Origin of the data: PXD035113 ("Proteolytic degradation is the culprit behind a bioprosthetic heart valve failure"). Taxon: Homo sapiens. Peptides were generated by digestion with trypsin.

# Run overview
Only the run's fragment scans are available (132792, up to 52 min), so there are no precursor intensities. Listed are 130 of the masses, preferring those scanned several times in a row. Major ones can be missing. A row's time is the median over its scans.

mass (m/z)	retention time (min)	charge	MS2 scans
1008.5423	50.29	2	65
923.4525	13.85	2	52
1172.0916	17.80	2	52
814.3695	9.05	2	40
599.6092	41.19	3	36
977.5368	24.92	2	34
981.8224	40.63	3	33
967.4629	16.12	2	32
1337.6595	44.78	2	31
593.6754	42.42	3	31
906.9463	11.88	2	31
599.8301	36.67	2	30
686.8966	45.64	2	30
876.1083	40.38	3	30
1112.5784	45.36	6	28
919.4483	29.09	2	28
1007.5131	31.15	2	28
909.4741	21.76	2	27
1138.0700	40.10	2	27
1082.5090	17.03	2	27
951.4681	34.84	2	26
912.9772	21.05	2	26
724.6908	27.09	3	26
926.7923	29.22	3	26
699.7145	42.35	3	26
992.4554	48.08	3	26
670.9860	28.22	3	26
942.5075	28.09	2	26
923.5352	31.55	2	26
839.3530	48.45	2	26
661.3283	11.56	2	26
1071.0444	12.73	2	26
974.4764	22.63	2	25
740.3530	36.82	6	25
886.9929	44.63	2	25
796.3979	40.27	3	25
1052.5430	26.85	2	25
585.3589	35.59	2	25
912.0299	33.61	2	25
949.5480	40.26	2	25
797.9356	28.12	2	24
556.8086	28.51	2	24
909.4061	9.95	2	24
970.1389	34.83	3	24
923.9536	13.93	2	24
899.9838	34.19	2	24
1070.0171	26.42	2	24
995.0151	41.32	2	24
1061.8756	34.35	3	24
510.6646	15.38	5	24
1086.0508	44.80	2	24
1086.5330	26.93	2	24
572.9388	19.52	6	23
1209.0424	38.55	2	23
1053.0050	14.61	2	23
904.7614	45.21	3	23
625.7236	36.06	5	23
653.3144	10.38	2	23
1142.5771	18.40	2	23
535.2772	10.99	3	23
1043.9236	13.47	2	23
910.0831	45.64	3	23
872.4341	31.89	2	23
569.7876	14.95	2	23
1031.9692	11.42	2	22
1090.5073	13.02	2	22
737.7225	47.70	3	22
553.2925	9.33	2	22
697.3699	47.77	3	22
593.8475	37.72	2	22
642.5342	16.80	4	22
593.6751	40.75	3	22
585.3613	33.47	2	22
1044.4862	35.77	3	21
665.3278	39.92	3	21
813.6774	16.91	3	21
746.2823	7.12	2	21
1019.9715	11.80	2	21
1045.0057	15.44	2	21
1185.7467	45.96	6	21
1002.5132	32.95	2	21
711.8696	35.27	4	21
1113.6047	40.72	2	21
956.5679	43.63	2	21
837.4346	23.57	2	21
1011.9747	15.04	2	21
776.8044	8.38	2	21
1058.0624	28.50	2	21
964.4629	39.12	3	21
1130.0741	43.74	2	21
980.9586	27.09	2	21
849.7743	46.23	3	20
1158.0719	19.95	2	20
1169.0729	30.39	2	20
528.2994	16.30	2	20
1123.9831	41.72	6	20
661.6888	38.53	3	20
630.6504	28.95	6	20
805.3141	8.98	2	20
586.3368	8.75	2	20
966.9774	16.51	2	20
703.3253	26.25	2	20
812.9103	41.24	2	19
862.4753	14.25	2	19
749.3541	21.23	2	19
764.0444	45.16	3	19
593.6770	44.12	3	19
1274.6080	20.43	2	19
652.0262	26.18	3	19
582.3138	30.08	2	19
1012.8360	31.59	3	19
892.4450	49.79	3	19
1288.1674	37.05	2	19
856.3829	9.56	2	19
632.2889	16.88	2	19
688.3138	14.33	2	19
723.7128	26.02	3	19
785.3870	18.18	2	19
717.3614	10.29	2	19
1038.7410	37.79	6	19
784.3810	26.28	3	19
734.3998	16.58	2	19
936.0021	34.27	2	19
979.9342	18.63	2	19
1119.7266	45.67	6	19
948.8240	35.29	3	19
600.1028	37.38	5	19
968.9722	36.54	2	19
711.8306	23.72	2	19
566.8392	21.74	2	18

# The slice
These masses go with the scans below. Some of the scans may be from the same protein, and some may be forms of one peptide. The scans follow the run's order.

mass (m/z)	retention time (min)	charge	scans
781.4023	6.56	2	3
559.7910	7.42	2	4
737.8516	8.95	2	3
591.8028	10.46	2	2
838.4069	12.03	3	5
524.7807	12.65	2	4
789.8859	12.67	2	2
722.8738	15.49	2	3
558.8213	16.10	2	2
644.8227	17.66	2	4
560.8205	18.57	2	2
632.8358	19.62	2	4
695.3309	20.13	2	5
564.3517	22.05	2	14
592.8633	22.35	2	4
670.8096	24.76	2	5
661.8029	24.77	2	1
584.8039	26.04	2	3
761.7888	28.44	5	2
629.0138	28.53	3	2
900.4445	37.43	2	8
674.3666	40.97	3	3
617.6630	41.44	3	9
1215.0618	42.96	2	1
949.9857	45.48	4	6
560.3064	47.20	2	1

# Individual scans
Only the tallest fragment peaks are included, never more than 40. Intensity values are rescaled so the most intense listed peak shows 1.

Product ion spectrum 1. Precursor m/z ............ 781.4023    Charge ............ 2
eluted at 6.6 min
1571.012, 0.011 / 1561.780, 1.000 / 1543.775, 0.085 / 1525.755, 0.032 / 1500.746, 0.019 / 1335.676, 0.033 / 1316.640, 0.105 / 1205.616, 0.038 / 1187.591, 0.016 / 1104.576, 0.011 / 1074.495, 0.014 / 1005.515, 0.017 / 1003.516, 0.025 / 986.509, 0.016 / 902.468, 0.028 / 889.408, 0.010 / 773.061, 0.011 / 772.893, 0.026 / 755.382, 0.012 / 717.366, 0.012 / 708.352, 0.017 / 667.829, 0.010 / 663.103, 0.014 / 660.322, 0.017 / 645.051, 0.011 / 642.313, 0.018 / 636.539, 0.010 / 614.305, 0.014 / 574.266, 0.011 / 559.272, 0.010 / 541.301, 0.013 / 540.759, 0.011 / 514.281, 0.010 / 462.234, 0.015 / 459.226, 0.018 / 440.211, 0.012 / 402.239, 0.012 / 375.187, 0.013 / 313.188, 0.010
Suggested sequence: AGVETTTPSKQSNNK
Confidence: highly likely, 90%
Other contenders: n/a
Protein: Immunoglobulin lambda constant 2 (IGLC2, P0DOY2) (or a close relative)
Ion assignments: 313.19 is PSK internal; 440.21 is b5-18; 462.23 is y4; 559.27 is b6; 642.31 is b7-18; 660.32 is b7; 667.83 is y12^2; 708.35 is b14^2; 717.37 is y13^2; 772.89 is p-17^2; 902.47 is y8; 1003.52 is y9; 1104.58 is y10; 1187.59 is b12; 1205.62 is y11; 1316.64 is y12-18; 1561.78 is p

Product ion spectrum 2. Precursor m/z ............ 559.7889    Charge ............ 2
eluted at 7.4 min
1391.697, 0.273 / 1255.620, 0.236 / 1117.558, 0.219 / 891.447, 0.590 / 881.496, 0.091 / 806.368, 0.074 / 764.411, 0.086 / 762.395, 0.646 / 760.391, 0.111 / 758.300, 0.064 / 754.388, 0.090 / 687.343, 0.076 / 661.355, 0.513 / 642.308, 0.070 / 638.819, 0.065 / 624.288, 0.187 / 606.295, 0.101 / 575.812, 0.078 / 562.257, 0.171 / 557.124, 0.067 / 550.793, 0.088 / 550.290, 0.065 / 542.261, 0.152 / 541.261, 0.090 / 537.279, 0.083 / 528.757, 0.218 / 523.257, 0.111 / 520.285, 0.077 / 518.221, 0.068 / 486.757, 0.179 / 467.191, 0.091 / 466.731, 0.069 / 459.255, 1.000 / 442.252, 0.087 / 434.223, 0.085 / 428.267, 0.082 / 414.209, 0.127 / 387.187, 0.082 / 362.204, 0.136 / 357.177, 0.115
Suggested sequence: AGVETTTPSKQ
Confidence: almost certain, 99%
Other contenders: n/a
Protein: Immunoglobulin lambda constant 2 (IGLC2, P0DOY2) (or a close relative)
Ion assignments: 357.18 is b4; 362.20 is y3; 387.19 is GVET internal; 459.26 is y4; 486.76 is b10^2; 541.26 is b6-18; 550.79 is p-18^2; 642.31 is b7-18; 661.36 is y6; 762.40 is y7; 891.45 is y8

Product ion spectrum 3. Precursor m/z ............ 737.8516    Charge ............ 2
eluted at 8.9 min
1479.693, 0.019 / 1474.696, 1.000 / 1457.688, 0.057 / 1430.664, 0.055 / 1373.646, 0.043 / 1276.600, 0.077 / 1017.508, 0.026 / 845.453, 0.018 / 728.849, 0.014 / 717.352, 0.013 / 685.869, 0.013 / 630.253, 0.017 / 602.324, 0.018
Suggested sequence: TPC(cam)VGDKDSSPGVR
Confidence: highly likely, 90%
Other contenders: n/a
Protein: Aggrecan core protein (ACAN, P16112)
Ion assignments: 602.32 is y6; 630.25 is b6; 717.35 is y7; 728.85 is p-18^2; 845.45 is y8; 1017.51 is y10; 1276.60 is y12; 1373.65 is y13; 1474.70 is p

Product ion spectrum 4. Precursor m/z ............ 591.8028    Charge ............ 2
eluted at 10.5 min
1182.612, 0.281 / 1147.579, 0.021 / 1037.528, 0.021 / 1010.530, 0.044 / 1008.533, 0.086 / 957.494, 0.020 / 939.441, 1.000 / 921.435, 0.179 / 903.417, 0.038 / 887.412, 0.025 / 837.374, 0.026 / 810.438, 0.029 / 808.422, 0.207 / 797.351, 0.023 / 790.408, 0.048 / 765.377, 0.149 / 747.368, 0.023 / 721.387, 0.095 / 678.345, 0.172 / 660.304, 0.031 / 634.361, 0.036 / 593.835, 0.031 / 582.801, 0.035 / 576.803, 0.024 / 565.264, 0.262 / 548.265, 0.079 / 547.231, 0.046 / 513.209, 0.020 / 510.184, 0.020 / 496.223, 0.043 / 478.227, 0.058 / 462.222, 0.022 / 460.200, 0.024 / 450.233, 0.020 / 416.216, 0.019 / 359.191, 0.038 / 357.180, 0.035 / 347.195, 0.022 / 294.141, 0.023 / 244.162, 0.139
Suggested sequence: SSSISSFKDPK
Confidence: almost certain, 99%
Other contenders: n/a
Protein: Plastin-2 (LCP1, P13796)
Ion assignments: 244.16 is y2; 357.18 is b4-18; 359.19 is y3; 450.23 is SSFK internal; 462.22 is b5; 478.23 is SFKD internal; 582.80 is p-18^2; 634.36 is y5; 721.39 is y6; 790.41 is y7-18; 808.42 is y7; 921.44 is b9-18; 939.44 is b9; 1008.53 is y9

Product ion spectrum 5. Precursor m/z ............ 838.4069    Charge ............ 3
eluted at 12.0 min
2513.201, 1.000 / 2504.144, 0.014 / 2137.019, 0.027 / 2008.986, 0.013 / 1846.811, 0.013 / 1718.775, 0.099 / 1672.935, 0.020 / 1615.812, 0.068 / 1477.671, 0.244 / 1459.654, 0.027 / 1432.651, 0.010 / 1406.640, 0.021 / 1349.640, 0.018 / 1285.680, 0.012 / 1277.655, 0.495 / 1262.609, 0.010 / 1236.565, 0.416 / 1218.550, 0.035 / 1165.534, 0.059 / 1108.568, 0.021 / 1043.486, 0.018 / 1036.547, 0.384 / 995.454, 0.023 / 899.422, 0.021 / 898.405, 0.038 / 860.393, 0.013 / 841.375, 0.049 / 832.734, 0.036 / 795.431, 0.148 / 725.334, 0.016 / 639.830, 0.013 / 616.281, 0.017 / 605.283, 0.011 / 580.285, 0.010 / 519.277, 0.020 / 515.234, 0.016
Suggested sequence: no confident match

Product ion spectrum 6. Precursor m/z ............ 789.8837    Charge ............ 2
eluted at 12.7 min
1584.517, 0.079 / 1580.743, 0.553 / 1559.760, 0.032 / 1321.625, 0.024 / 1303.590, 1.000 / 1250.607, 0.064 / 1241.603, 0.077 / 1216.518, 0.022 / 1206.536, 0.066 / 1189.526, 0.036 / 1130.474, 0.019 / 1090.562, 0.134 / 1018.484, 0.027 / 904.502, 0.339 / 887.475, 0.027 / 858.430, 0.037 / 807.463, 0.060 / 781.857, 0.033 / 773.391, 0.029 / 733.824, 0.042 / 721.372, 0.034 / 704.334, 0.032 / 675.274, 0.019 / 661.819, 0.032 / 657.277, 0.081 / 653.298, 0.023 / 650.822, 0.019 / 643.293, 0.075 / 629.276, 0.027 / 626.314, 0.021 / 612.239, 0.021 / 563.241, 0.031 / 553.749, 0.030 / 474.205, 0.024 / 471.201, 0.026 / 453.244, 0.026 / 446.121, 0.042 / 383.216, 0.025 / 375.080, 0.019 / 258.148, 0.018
Suggested sequence: GTVAC(cam)GEPPVVEHAR
Confidence: highly likely, 90%
Other contenders: n/a
Protein: Aggrecan core protein (ACAN, P16112)
Ion assignments: 258.15 is b3; 383.22 is y3; 471.20 is b5-18; 657.28 is b7-18; 675.27 is b7; 807.46 is y7; 887.48 is y8-17; 904.50 is y8; 1090.56 is y10; 1250.61 is y11; 1321.63 is y12
Looks chimeric with: LYPTSC(cam)HTAC(cam)TLR [z=2] - 721.37 is y6; 858.43 is y7; 1206.54 is y10; 1303.59 is y11

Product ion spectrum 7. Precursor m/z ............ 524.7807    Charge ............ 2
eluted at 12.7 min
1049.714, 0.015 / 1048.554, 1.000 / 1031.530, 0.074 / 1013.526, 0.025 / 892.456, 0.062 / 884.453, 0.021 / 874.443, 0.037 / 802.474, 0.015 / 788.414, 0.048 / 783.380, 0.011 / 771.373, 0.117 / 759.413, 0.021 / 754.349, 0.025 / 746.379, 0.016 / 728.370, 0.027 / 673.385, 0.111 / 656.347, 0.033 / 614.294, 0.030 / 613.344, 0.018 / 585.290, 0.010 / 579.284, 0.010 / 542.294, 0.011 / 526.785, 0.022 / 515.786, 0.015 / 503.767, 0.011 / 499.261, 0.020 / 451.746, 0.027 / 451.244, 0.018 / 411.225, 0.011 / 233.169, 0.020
Suggested sequence: FIDNLRDR
Confidence: almost certain, 99%
Other contenders: n/a
Protein: Collagen alpha-1(VI) chain (COL6A1, P12109) (or a close relative)
Ion assignments: 233.17 is a2; 451.24 is y7^2; 499.26 is DNLR internal; 542.29 is y4-17; 656.35 is y5-17; 673.39 is y5; 759.41 is b6; 771.37 is y6-17; 788.41 is y6; 874.44 is b7; 884.45 is y7-17; 1048.55 is p

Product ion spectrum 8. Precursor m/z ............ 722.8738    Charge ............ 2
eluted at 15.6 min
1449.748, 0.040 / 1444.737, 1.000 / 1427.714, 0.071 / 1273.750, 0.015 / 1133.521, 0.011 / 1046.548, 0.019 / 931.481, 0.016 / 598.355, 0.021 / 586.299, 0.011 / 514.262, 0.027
Suggested sequence: RELDESLQVAER
Confidence: about even, 60%
Other contenders: n/a
Protein: Clusterin (CLU, P10909), if the peptide is right
Ion assignments: 514.26 is b4; 931.48 is y8; 1444.74 is p

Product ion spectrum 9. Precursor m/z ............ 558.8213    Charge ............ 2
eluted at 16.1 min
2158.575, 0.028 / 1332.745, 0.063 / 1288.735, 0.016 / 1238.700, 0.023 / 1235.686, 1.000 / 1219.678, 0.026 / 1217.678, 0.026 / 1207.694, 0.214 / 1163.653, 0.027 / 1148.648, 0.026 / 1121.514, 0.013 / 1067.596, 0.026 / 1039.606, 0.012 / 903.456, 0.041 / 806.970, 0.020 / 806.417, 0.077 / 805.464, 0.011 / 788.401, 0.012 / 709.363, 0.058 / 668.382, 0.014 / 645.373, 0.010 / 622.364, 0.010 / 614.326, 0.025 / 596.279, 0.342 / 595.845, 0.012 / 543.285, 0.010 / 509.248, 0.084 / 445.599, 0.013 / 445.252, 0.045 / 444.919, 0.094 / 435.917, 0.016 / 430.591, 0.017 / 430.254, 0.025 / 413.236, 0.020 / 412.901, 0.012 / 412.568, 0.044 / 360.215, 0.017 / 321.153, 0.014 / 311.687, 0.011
Suggested sequence: not identified
Part of the spectrum fits: KREEAPSLRPAPPPISGGGYR [z=4] - 509.25 is y5; 543.29 is b4; 596.28 is y6; 614.33 is b5; 709.36 is y7; 806.42 is y8; 1067.60 is b9; 1235.69 is b11; 1332.75 is b12

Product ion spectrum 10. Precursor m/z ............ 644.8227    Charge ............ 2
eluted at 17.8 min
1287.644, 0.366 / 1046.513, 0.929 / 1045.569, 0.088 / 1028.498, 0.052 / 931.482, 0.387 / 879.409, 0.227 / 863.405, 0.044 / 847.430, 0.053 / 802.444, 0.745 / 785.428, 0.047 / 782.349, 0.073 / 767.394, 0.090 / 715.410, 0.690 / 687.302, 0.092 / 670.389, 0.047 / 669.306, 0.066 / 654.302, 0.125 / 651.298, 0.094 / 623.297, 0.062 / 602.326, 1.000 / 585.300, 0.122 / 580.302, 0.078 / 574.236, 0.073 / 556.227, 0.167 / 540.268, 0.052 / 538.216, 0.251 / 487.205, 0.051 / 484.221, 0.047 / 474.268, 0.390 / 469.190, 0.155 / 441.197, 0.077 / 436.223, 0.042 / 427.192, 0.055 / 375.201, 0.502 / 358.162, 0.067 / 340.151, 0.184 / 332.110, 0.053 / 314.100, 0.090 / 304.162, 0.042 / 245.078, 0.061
Suggested sequence: ELDESLQVAER
Confidence: almost certain, 99%
Other contenders: n/a
Protein: Clusterin (CLU, P10909)
Ion assignments: 245.08 is DE internal; 304.16 is y2; 314.10 is DES-18 internal; 332.11 is DES internal; 340.15 is b3-18; 358.16 is b3; 375.20 is y3; 469.19 is b4-18; 474.27 is y4; 487.21 is b4; 556.23 is b5-18; 574.24 is b5; 580.30 is y10^2; 585.30 is y5-17; 602.33 is y5; 669.31 is b6-18; 715.41 is y6; 802.44 is y7; 931.48 is y8; 1028.50 is y9-18; 1046.51 is y9

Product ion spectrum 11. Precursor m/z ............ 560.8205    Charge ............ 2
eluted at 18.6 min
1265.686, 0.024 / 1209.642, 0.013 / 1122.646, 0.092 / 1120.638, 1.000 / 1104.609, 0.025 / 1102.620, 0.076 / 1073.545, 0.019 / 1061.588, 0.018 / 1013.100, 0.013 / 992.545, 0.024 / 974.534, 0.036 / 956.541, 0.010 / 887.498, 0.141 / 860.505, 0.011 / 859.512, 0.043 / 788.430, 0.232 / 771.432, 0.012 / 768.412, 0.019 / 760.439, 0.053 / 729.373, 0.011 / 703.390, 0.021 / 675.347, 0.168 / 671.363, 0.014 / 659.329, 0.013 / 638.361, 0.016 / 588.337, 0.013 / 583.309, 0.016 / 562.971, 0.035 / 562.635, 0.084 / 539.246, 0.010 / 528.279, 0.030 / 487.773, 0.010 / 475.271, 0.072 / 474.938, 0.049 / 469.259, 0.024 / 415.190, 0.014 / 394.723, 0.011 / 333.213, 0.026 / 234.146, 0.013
Suggested sequence: REELFIVSK
Confidence: almost certain, 99%
Other contenders: n/a
Protein: Aldo-keto reductase family 1 member B1 (AKR1B1, P15121)
Ion assignments: 234.15 is y2; 333.21 is y3; 394.72 is b6^2; 415.19 is b3; 487.77 is b8^2; 528.28 is b4; 675.35 is b5; 760.44 is a6; 788.43 is b6; 887.50 is b7; 974.53 is b8; 1120.64 is p

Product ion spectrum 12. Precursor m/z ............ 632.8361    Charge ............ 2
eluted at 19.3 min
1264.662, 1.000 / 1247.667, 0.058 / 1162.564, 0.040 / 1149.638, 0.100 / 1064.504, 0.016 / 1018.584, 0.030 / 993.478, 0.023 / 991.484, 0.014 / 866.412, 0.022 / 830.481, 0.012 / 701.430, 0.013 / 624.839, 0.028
Suggested sequence: DRYEINSLVR
Confidence: highly likely, 90%
Other contenders: n/a
Protein: Aggrecan core protein (ACAN, P16112)
Ion assignments: 701.43 is y6; 830.48 is y7; 991.48 is b8; 1149.64 is y9; 1264.66 is p

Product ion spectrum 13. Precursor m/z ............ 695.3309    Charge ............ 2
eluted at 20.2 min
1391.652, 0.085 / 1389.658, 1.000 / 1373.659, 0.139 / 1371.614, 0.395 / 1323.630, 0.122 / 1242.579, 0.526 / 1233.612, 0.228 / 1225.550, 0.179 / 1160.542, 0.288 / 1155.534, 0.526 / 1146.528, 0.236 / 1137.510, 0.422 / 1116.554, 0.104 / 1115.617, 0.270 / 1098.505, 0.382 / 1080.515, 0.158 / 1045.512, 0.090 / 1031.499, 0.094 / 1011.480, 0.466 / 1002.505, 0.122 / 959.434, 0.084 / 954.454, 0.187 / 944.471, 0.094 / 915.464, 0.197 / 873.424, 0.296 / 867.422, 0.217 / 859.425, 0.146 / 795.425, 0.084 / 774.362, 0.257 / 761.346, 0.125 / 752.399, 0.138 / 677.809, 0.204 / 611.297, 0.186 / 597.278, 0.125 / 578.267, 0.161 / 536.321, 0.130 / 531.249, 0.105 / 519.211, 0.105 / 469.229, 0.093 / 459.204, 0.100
Suggested sequence: unknown

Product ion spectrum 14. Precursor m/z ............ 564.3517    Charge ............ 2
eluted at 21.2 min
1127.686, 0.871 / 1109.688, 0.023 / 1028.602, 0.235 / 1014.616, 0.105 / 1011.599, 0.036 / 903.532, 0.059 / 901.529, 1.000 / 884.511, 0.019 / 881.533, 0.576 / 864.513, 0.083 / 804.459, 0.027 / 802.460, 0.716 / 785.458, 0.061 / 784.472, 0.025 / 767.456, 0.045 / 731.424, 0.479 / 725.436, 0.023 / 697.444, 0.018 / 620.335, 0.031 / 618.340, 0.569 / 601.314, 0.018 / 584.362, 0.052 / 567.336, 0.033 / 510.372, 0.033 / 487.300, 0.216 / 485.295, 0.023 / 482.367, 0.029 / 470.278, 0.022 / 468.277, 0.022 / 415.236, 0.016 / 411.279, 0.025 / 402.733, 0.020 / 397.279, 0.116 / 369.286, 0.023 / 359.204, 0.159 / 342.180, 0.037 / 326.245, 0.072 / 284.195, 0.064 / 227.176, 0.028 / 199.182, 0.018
Suggested sequence: LIVALMKPSR
Confidence: almost certain, 99%
Other contenders: n/a
Protein: Annexin A5 (ANXA5, P08758)
Ion assignments: 199.18 is a2; 227.18 is b2; 284.20 is IVA internal; 326.25 is b3; 342.18 is y3-17; 359.20 is y3; 369.29 is a4; 397.28 is b4; 415.24 is VALM internal; 470.28 is y4-17; 487.30 is y4; 601.31 is y5-17; 618.34 is y5; 731.42 is y6; 802.46 is y7; 884.51 is y8-17; 901.53 is y8; 1014.62 is y9

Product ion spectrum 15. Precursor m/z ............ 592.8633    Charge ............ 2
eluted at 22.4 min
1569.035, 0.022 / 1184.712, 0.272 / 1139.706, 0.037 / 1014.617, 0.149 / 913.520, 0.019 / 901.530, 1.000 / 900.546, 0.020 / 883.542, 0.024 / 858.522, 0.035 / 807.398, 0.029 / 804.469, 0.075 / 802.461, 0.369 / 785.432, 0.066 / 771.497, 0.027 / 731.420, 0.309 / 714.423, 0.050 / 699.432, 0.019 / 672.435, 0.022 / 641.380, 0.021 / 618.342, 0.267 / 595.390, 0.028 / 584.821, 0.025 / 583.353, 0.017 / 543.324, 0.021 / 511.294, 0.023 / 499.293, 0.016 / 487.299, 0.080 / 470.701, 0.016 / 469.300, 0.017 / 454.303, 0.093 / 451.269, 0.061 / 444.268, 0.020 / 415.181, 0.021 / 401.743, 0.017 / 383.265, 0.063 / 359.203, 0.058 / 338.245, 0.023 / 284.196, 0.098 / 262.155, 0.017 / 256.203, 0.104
Compared with scan 14, this peptide measures about 57.02 Da heavier. Shared peaks include that scan's y3, y4, y5, y6, y7, y8 and y9. Moved by the same mass: that scan's b2 to 284.20, b3 to 383.27, b4 to 454.30.
Suggested sequence: (cam)-LIVALMKPSR
Confidence: highly likely, 85%
Other contenders: n/a
Protein: Annexin A5 (ANXA5, P08758)
Ion assignments: 256.20 is a2; 262.16 is y2; 284.20 is b2; 359.20 is y3; 383.27 is b3; 444.27 is ALMK internal; 451.27 is y8^2; 454.30 is b4; 487.30 is y4; 499.29 is y9-17^2; 618.34 is y5; 731.42 is y6; 785.43 is y7-17; 802.46 is y7; 901.53 is y8; 1014.62 is y9; 1184.71 is p

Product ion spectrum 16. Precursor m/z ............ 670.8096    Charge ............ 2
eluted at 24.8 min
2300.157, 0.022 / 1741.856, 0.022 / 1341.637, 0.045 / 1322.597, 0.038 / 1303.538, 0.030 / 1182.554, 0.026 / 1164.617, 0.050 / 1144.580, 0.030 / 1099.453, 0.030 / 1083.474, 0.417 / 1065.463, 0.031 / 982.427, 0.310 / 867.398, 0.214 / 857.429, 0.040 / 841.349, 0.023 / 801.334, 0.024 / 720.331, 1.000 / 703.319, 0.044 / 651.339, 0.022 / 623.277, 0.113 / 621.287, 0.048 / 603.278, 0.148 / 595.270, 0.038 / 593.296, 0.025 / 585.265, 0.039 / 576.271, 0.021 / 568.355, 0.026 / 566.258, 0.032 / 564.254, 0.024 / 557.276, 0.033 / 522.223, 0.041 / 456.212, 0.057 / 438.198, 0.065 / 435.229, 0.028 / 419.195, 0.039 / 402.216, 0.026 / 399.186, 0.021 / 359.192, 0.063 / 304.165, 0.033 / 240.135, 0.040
Suggested sequence: GTVTDFPGFDER
Confidence: almost certain, 99%
Other contenders: n/a
Protein: Annexin A5 (ANXA5, P08758)
Ion assignments: 240.14 is b3-18; 304.17 is y2; 359.19 is b4; 456.21 is b5-18; 566.26 is y4; 593.30 is a6; 603.28 is b6-18; 621.29 is b6; 623.28 is y5; 720.33 is y6; 867.40 is y7; 982.43 is y8; 1065.46 is y9-18; 1083.47 is y9; 1182.55 is y10

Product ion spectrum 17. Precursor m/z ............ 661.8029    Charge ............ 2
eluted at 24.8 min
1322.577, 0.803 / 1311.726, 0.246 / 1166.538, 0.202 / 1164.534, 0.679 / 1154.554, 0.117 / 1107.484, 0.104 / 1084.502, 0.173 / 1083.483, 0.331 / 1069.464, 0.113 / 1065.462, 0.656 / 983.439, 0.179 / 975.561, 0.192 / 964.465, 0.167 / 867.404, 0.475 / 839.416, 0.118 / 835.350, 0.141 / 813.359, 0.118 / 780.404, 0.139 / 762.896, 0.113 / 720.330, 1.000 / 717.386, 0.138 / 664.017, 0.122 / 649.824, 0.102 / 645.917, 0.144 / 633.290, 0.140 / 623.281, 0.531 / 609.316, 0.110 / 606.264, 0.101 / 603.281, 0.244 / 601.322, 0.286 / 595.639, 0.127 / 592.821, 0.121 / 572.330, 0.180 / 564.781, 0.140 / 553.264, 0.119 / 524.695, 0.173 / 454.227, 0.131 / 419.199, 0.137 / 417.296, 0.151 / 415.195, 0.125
Relative to scan 16, the neutral mass is about 18.01 Da lighter. Shared peaks include scan 16's y5, y6 and y7. Shifted by that mass: that scan's b6 to 603.28, y9 to 1065.46, y10 to 1164.53.
Suggested sequence: GTVT(-h2o)DFPGFDER
Confidence: about even, 55%
Other contenders: GTVTD(-h2o)FPGFDER, less likely, 35%
Protein: Annexin A5 (ANXA5, P08758)
Ion assignments for the first candidate: 603.28 is b6; 623.28 is y5; 633.29 is y11^2; 720.33 is y6; 867.40 is y7; 1065.46 is y9; 1164.53 is y10

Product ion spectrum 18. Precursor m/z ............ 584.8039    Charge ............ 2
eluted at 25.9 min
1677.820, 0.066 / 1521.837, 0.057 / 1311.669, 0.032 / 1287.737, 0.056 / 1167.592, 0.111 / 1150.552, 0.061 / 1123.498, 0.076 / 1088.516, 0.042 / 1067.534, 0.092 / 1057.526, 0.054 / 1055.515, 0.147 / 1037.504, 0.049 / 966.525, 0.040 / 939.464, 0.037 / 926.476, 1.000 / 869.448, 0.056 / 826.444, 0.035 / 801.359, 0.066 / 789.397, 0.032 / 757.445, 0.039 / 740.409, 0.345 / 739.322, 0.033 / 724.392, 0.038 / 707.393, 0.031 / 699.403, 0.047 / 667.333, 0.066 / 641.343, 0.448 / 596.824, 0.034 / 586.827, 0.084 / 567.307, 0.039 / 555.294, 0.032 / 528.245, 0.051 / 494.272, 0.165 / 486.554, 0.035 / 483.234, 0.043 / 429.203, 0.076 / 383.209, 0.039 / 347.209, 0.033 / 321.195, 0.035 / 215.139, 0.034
Suggested sequence: LEGEVFFATR
Confidence: almost certain, 99%
Other contenders: n/a
Protein: Aggrecan core protein (ACAN, P16112)
Ion assignments: 215.14 is a2; 347.21 is y3; 429.20 is b4; 494.27 is y4; 641.34 is y5; 740.41 is y6; 869.45 is y7; 926.48 is y8; 1037.50 is y9-18; 1055.52 is y9

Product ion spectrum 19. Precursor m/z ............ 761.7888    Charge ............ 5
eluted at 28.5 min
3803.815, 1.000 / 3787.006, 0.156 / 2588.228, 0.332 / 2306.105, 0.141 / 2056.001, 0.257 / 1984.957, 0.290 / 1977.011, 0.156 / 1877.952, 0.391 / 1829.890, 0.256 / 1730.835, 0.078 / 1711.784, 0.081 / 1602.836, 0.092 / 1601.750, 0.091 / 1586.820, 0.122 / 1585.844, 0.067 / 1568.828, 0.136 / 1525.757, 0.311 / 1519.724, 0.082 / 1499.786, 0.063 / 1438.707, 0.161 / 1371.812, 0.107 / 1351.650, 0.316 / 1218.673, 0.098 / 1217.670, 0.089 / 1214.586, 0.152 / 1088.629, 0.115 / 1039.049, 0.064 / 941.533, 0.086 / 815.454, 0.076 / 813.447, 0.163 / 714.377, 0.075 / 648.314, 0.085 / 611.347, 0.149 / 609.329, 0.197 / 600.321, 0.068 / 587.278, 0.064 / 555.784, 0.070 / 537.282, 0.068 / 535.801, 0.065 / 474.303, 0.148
Suggested sequence: LSRDELVKFEPGQSYAGVVQYSHSQMQEHVSLR
Confidence: highly likely, 90%
Other contenders: n/a
Protein: Collagen alpha-1(VI) chain (COL6A1, P12109)
Ion assignments: 474.30 is y4; 535.80 is b9-18^2; 600.32 is b10-18^2; 609.33 is b10^2; 714.38 is b6; 813.45 is b7; 941.53 is b8; 1214.59 is y10; 1351.65 is y11; 1499.79 is b13; 1586.82 is b14; 1601.75 is y13; 1711.78 is y14-18; 1877.95 is b17; 1977.01 is b18; 1984.96 is y17; 2056.00 is y18; 2306.11 is y20; 2588.23 is y23

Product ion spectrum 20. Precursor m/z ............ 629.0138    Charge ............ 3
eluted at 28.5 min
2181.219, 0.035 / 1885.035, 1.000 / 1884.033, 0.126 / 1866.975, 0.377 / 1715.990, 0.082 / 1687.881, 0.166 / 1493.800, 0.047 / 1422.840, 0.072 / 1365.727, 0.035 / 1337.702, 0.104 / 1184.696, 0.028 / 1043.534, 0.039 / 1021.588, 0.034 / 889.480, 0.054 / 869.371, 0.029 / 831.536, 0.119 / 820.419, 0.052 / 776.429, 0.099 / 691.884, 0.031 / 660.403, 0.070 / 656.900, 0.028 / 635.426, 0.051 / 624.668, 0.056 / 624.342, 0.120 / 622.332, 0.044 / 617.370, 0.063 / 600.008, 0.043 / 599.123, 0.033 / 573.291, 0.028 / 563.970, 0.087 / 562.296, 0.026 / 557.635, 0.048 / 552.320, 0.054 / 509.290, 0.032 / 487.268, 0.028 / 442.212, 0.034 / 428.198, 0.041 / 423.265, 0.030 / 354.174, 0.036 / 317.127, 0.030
Suggested sequence: no peptide assigned

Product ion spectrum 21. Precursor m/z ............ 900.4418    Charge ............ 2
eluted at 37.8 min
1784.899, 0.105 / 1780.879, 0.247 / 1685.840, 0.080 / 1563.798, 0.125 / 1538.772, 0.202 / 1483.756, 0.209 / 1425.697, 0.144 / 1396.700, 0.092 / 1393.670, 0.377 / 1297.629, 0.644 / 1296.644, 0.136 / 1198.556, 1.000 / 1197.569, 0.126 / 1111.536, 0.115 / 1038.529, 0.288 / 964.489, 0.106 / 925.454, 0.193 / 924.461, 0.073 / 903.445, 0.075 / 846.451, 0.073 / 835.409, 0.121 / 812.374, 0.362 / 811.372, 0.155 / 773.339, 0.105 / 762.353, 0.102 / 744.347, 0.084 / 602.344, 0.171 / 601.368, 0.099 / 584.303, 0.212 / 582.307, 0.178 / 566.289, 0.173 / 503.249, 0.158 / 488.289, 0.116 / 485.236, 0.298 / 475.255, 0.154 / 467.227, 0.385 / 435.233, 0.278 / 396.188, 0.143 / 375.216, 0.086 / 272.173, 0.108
Suggested sequence: NFVQLC(cam)LSAEPS(-h2o)EAPR
Confidence: less likely, 10%
Other contenders: NFVQLC(cam)LS(-h2o)AEPSEAPR, less likely, 10%; NFVQLC(cam)LSAEPSE(-h2o)APR, less likely, 10%; NFVQLC(cam)LSAE(-h2o)PSEAPR, less likely, 10%
Protein: Adhesion G protein-coupled receptor B2 (ADGRB2, O60241), if the peptide is right
Ion assignments for the first candidate: 272.17 is y2; 488.29 is FVQL internal; 744.35 is b6-18; 1038.53 is y10; 1198.56 is y11; 1538.77 is y14; 1685.84 is y15

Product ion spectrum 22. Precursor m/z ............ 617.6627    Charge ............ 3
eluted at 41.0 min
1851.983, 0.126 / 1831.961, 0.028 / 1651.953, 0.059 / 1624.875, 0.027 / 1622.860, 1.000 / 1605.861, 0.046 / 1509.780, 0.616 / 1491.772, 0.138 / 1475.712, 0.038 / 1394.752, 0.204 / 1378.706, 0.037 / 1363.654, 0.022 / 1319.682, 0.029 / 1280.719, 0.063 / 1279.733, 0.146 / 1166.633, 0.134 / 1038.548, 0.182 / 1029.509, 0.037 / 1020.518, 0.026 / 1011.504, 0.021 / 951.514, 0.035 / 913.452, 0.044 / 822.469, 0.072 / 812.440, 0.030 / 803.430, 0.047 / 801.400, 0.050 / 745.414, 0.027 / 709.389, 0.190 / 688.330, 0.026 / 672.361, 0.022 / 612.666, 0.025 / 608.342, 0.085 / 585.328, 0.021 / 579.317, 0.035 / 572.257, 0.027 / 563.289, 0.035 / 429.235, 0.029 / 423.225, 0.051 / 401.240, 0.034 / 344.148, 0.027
Suggested sequence: DLLDDLKSELTGKFEK
Confidence: almost certain, 99%
Other contenders: n/a
Protein: Annexin A5 (ANXA5, P08758)
Ion assignments: 344.15 is LDD internal; 423.23 is y3; 563.29 is b10-17^2; 572.26 is b5; 579.32 is y15^3; 608.34 is y5; 709.39 is y6; 803.43 is y14-17^2; 822.47 is y7; 951.51 is y8; 1011.50 is b9-18; 1029.51 is b9; 1038.55 is y9; 1166.63 is y10; 1279.73 is y11; 1394.75 is y12; 1491.77 is y13-18; 1509.78 is y13; 1622.86 is y14

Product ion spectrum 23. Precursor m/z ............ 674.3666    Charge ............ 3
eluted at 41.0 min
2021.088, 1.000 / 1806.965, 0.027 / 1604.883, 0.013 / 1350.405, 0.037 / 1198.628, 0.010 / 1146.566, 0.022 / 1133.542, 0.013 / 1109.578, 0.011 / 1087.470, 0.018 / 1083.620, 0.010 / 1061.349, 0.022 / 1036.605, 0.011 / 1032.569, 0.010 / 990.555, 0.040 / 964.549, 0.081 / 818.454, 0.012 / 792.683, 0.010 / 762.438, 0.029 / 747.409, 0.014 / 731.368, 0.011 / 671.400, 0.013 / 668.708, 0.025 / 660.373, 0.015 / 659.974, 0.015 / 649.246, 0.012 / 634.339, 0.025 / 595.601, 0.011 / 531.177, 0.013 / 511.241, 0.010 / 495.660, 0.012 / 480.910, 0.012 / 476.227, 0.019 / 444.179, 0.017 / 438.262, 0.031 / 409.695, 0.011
Suggested sequence: TLFGRDLLDDLKSELTGK
Confidence: highly likely, 90%
Other contenders: n/a
Protein: Annexin A5 (ANXA5, P08758)
Ion assignments: 438.26 is y8^2; 634.34 is y6; 762.44 is y7; 990.56 is y9; 1146.57 is b10; 1806.97 is y16; 2021.09 is p

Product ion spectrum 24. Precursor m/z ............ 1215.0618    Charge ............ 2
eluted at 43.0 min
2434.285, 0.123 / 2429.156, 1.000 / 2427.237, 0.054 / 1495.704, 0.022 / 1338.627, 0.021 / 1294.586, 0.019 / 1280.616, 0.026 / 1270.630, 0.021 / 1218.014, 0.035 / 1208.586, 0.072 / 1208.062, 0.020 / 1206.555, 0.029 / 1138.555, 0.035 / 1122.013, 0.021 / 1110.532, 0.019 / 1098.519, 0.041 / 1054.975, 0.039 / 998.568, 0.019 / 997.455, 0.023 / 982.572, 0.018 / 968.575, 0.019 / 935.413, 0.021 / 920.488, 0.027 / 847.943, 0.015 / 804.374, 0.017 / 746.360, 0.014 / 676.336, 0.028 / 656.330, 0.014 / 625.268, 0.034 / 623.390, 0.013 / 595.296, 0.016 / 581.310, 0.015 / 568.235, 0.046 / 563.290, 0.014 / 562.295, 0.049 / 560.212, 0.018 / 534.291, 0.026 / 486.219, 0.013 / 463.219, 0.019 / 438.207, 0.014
Suggested sequence: SFVEVNEEGTEAAAATAAIMMMR
Confidence: highly likely, 90%
Other contenders: n/a
Protein: Serpin B6 (SERPINB6, P35237)
Ion assignments: 463.22 is b4; 534.29 is a5; 562.30 is b5; 568.24 is y4; 676.34 is b6; 804.37 is y16-17^2; 1206.56 is p-17^2; 1208.59 is y12; 1495.70 is y15

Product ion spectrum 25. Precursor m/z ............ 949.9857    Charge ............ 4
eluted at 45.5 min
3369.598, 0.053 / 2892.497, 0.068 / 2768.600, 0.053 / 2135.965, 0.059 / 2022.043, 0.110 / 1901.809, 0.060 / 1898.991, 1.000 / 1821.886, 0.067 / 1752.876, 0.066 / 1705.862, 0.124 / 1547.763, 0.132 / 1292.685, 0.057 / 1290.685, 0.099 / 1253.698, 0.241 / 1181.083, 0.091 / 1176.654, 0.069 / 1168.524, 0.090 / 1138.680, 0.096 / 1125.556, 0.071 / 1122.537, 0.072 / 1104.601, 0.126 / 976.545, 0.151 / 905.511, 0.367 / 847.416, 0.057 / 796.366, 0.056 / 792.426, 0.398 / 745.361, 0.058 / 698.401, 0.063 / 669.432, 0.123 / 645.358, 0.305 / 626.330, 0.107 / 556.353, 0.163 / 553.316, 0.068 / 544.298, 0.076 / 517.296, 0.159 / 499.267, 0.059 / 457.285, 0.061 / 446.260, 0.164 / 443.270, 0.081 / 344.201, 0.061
Suggested sequence: MLVVLLQANRDPDAGIDEAQVEQDAQALFQAGELK selected as M+1
Confidence: highly likely, 85%
Other contenders: n/a
Protein: Annexin A5 (ANXA5, P08758)
Ion assignments: 344.20 is b3; 443.27 is b4; 446.26 is y4; 517.30 is y5; 544.30 is y10-17^2; 556.35 is b5; 645.36 is y6; 669.43 is b6; 792.43 is y7; 905.51 is y8; 976.55 is y9; 1104.60 is y10; 1138.68 is b10; 1181.08 is b22-17^2; 1253.70 is b11; 1290.69 is y12; 1547.76 is y14; 2022.04 is b19

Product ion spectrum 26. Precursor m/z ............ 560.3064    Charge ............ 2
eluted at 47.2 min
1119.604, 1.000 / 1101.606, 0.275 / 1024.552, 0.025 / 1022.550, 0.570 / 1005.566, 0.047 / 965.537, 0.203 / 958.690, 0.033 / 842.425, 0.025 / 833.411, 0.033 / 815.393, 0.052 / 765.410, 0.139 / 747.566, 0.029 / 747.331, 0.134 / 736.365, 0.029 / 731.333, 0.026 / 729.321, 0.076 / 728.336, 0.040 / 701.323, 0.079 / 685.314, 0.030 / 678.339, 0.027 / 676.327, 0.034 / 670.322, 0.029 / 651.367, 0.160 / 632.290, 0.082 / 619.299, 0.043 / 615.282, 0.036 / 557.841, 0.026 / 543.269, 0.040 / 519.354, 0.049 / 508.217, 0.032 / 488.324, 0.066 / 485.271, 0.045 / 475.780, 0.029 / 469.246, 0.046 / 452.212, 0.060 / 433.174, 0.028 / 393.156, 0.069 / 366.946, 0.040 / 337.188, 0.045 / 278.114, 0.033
Suggested sequence: PGSINYDLLK
Confidence: almost certain, 99%
Other contenders: n/a
Protein: Plastin-2 (LCP1, P13796)
Ion assignments: 337.19 is b4-18; 452.21 is b5-17; 469.25 is b5; 615.28 is b6-17; 651.37 is y5; 729.32 is b7-18; 747.33 is b7; 765.41 is y6; 965.54 is y8; 1022.55 is y9; 1119.60 is p

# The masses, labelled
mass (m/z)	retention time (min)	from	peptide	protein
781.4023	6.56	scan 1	AGVETTTPSKQSNNK	IGLC2 (or a close relative)
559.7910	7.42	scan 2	AGVETTTPSKQ	IGLC2 (or a close relative)
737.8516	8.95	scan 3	TPC(cam)VGDKDSSPGVR	ACAN
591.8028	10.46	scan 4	SSSISSFKDPK	LCP1
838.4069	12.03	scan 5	unknown	-
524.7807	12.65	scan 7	FIDNLRDR	COL6A1 (or a close relative)
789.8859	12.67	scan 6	GTVAC(cam)GEPPVVEHAR	ACAN
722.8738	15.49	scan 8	RELDESLQVAER (uncertain)	CLU, if the peptide is right
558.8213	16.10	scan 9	unknown	-
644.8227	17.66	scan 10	ELDESLQVAER	CLU
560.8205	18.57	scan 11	REELFIVSK	AKR1B1
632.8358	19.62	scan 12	DRYEINSLVR	ACAN
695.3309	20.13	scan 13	unknown	-
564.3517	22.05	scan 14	LIVALMKPSR	ANXA5
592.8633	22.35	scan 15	(cam)-LIVALMKPSR	ANXA5
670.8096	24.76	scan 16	GTVTDFPGFDER	ANXA5
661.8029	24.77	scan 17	GTVT(-h2o)DFPGFDER (site uncertain)	ANXA5
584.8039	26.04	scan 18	LEGEVFFATR	ACAN
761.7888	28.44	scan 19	LSRDELVKFEPGQSYAGVVQYSHSQMQEHVSLR	COL6A1
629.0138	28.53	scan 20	unknown	-
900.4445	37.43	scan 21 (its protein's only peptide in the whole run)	NFVQLC(cam)LSAEPS(-h2o)EAPR (only a guess)	ADGRB2, if the peptide is right (rests on one peptide)
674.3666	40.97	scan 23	TLFGRDLLDDLKSELTGK	ANXA5
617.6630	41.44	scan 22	DLLDDLKSELTGKFEK	ANXA5
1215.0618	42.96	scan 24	SFVEVNEEGTEAAAATAAIMMMR	SERPINB6
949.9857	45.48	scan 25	MLVVLLQANRDPDAGIDEAQVEQDAQALFQAGELK selected as M+1	ANXA5
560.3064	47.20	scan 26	PGSINYDLLK	LCP1

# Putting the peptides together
- Scans 1 and 2: 2 peptides of Immunoglobulin lambda constant 2 (IGLC2, P0DOY2). These scans cover residues 51-65 of its 106 residues. Each could also come from a close relative.
- Scans 3, 6, 12 and 18: 4 peptides of Aggrecan core protein (ACAN, P16112). These scans cover residues 543-556, 576-585, 2443-2457 and 2464-2473 of its 2530 residues.
- Scans 4 and 26: 2 peptides of Plastin-2 (LCP1, P13796). These scans cover residues 535-545 and 561-570 of its 627 residues.
- Scans 7 and 19: 2 peptides of Collagen alpha-1(VI) chain (COL6A1, P12109). These scans cover residues 69-76 and 645-677 of its 1028 residues. 1 of the peptides could also come from a close relative.
- Scans 14, 15, 16, 17, 22, 23 and 25: 5 peptides of Annexin A5 (ANXA5, P08758). These scans cover residues 7-18, 59-89 and 152-186 of its 320 residues.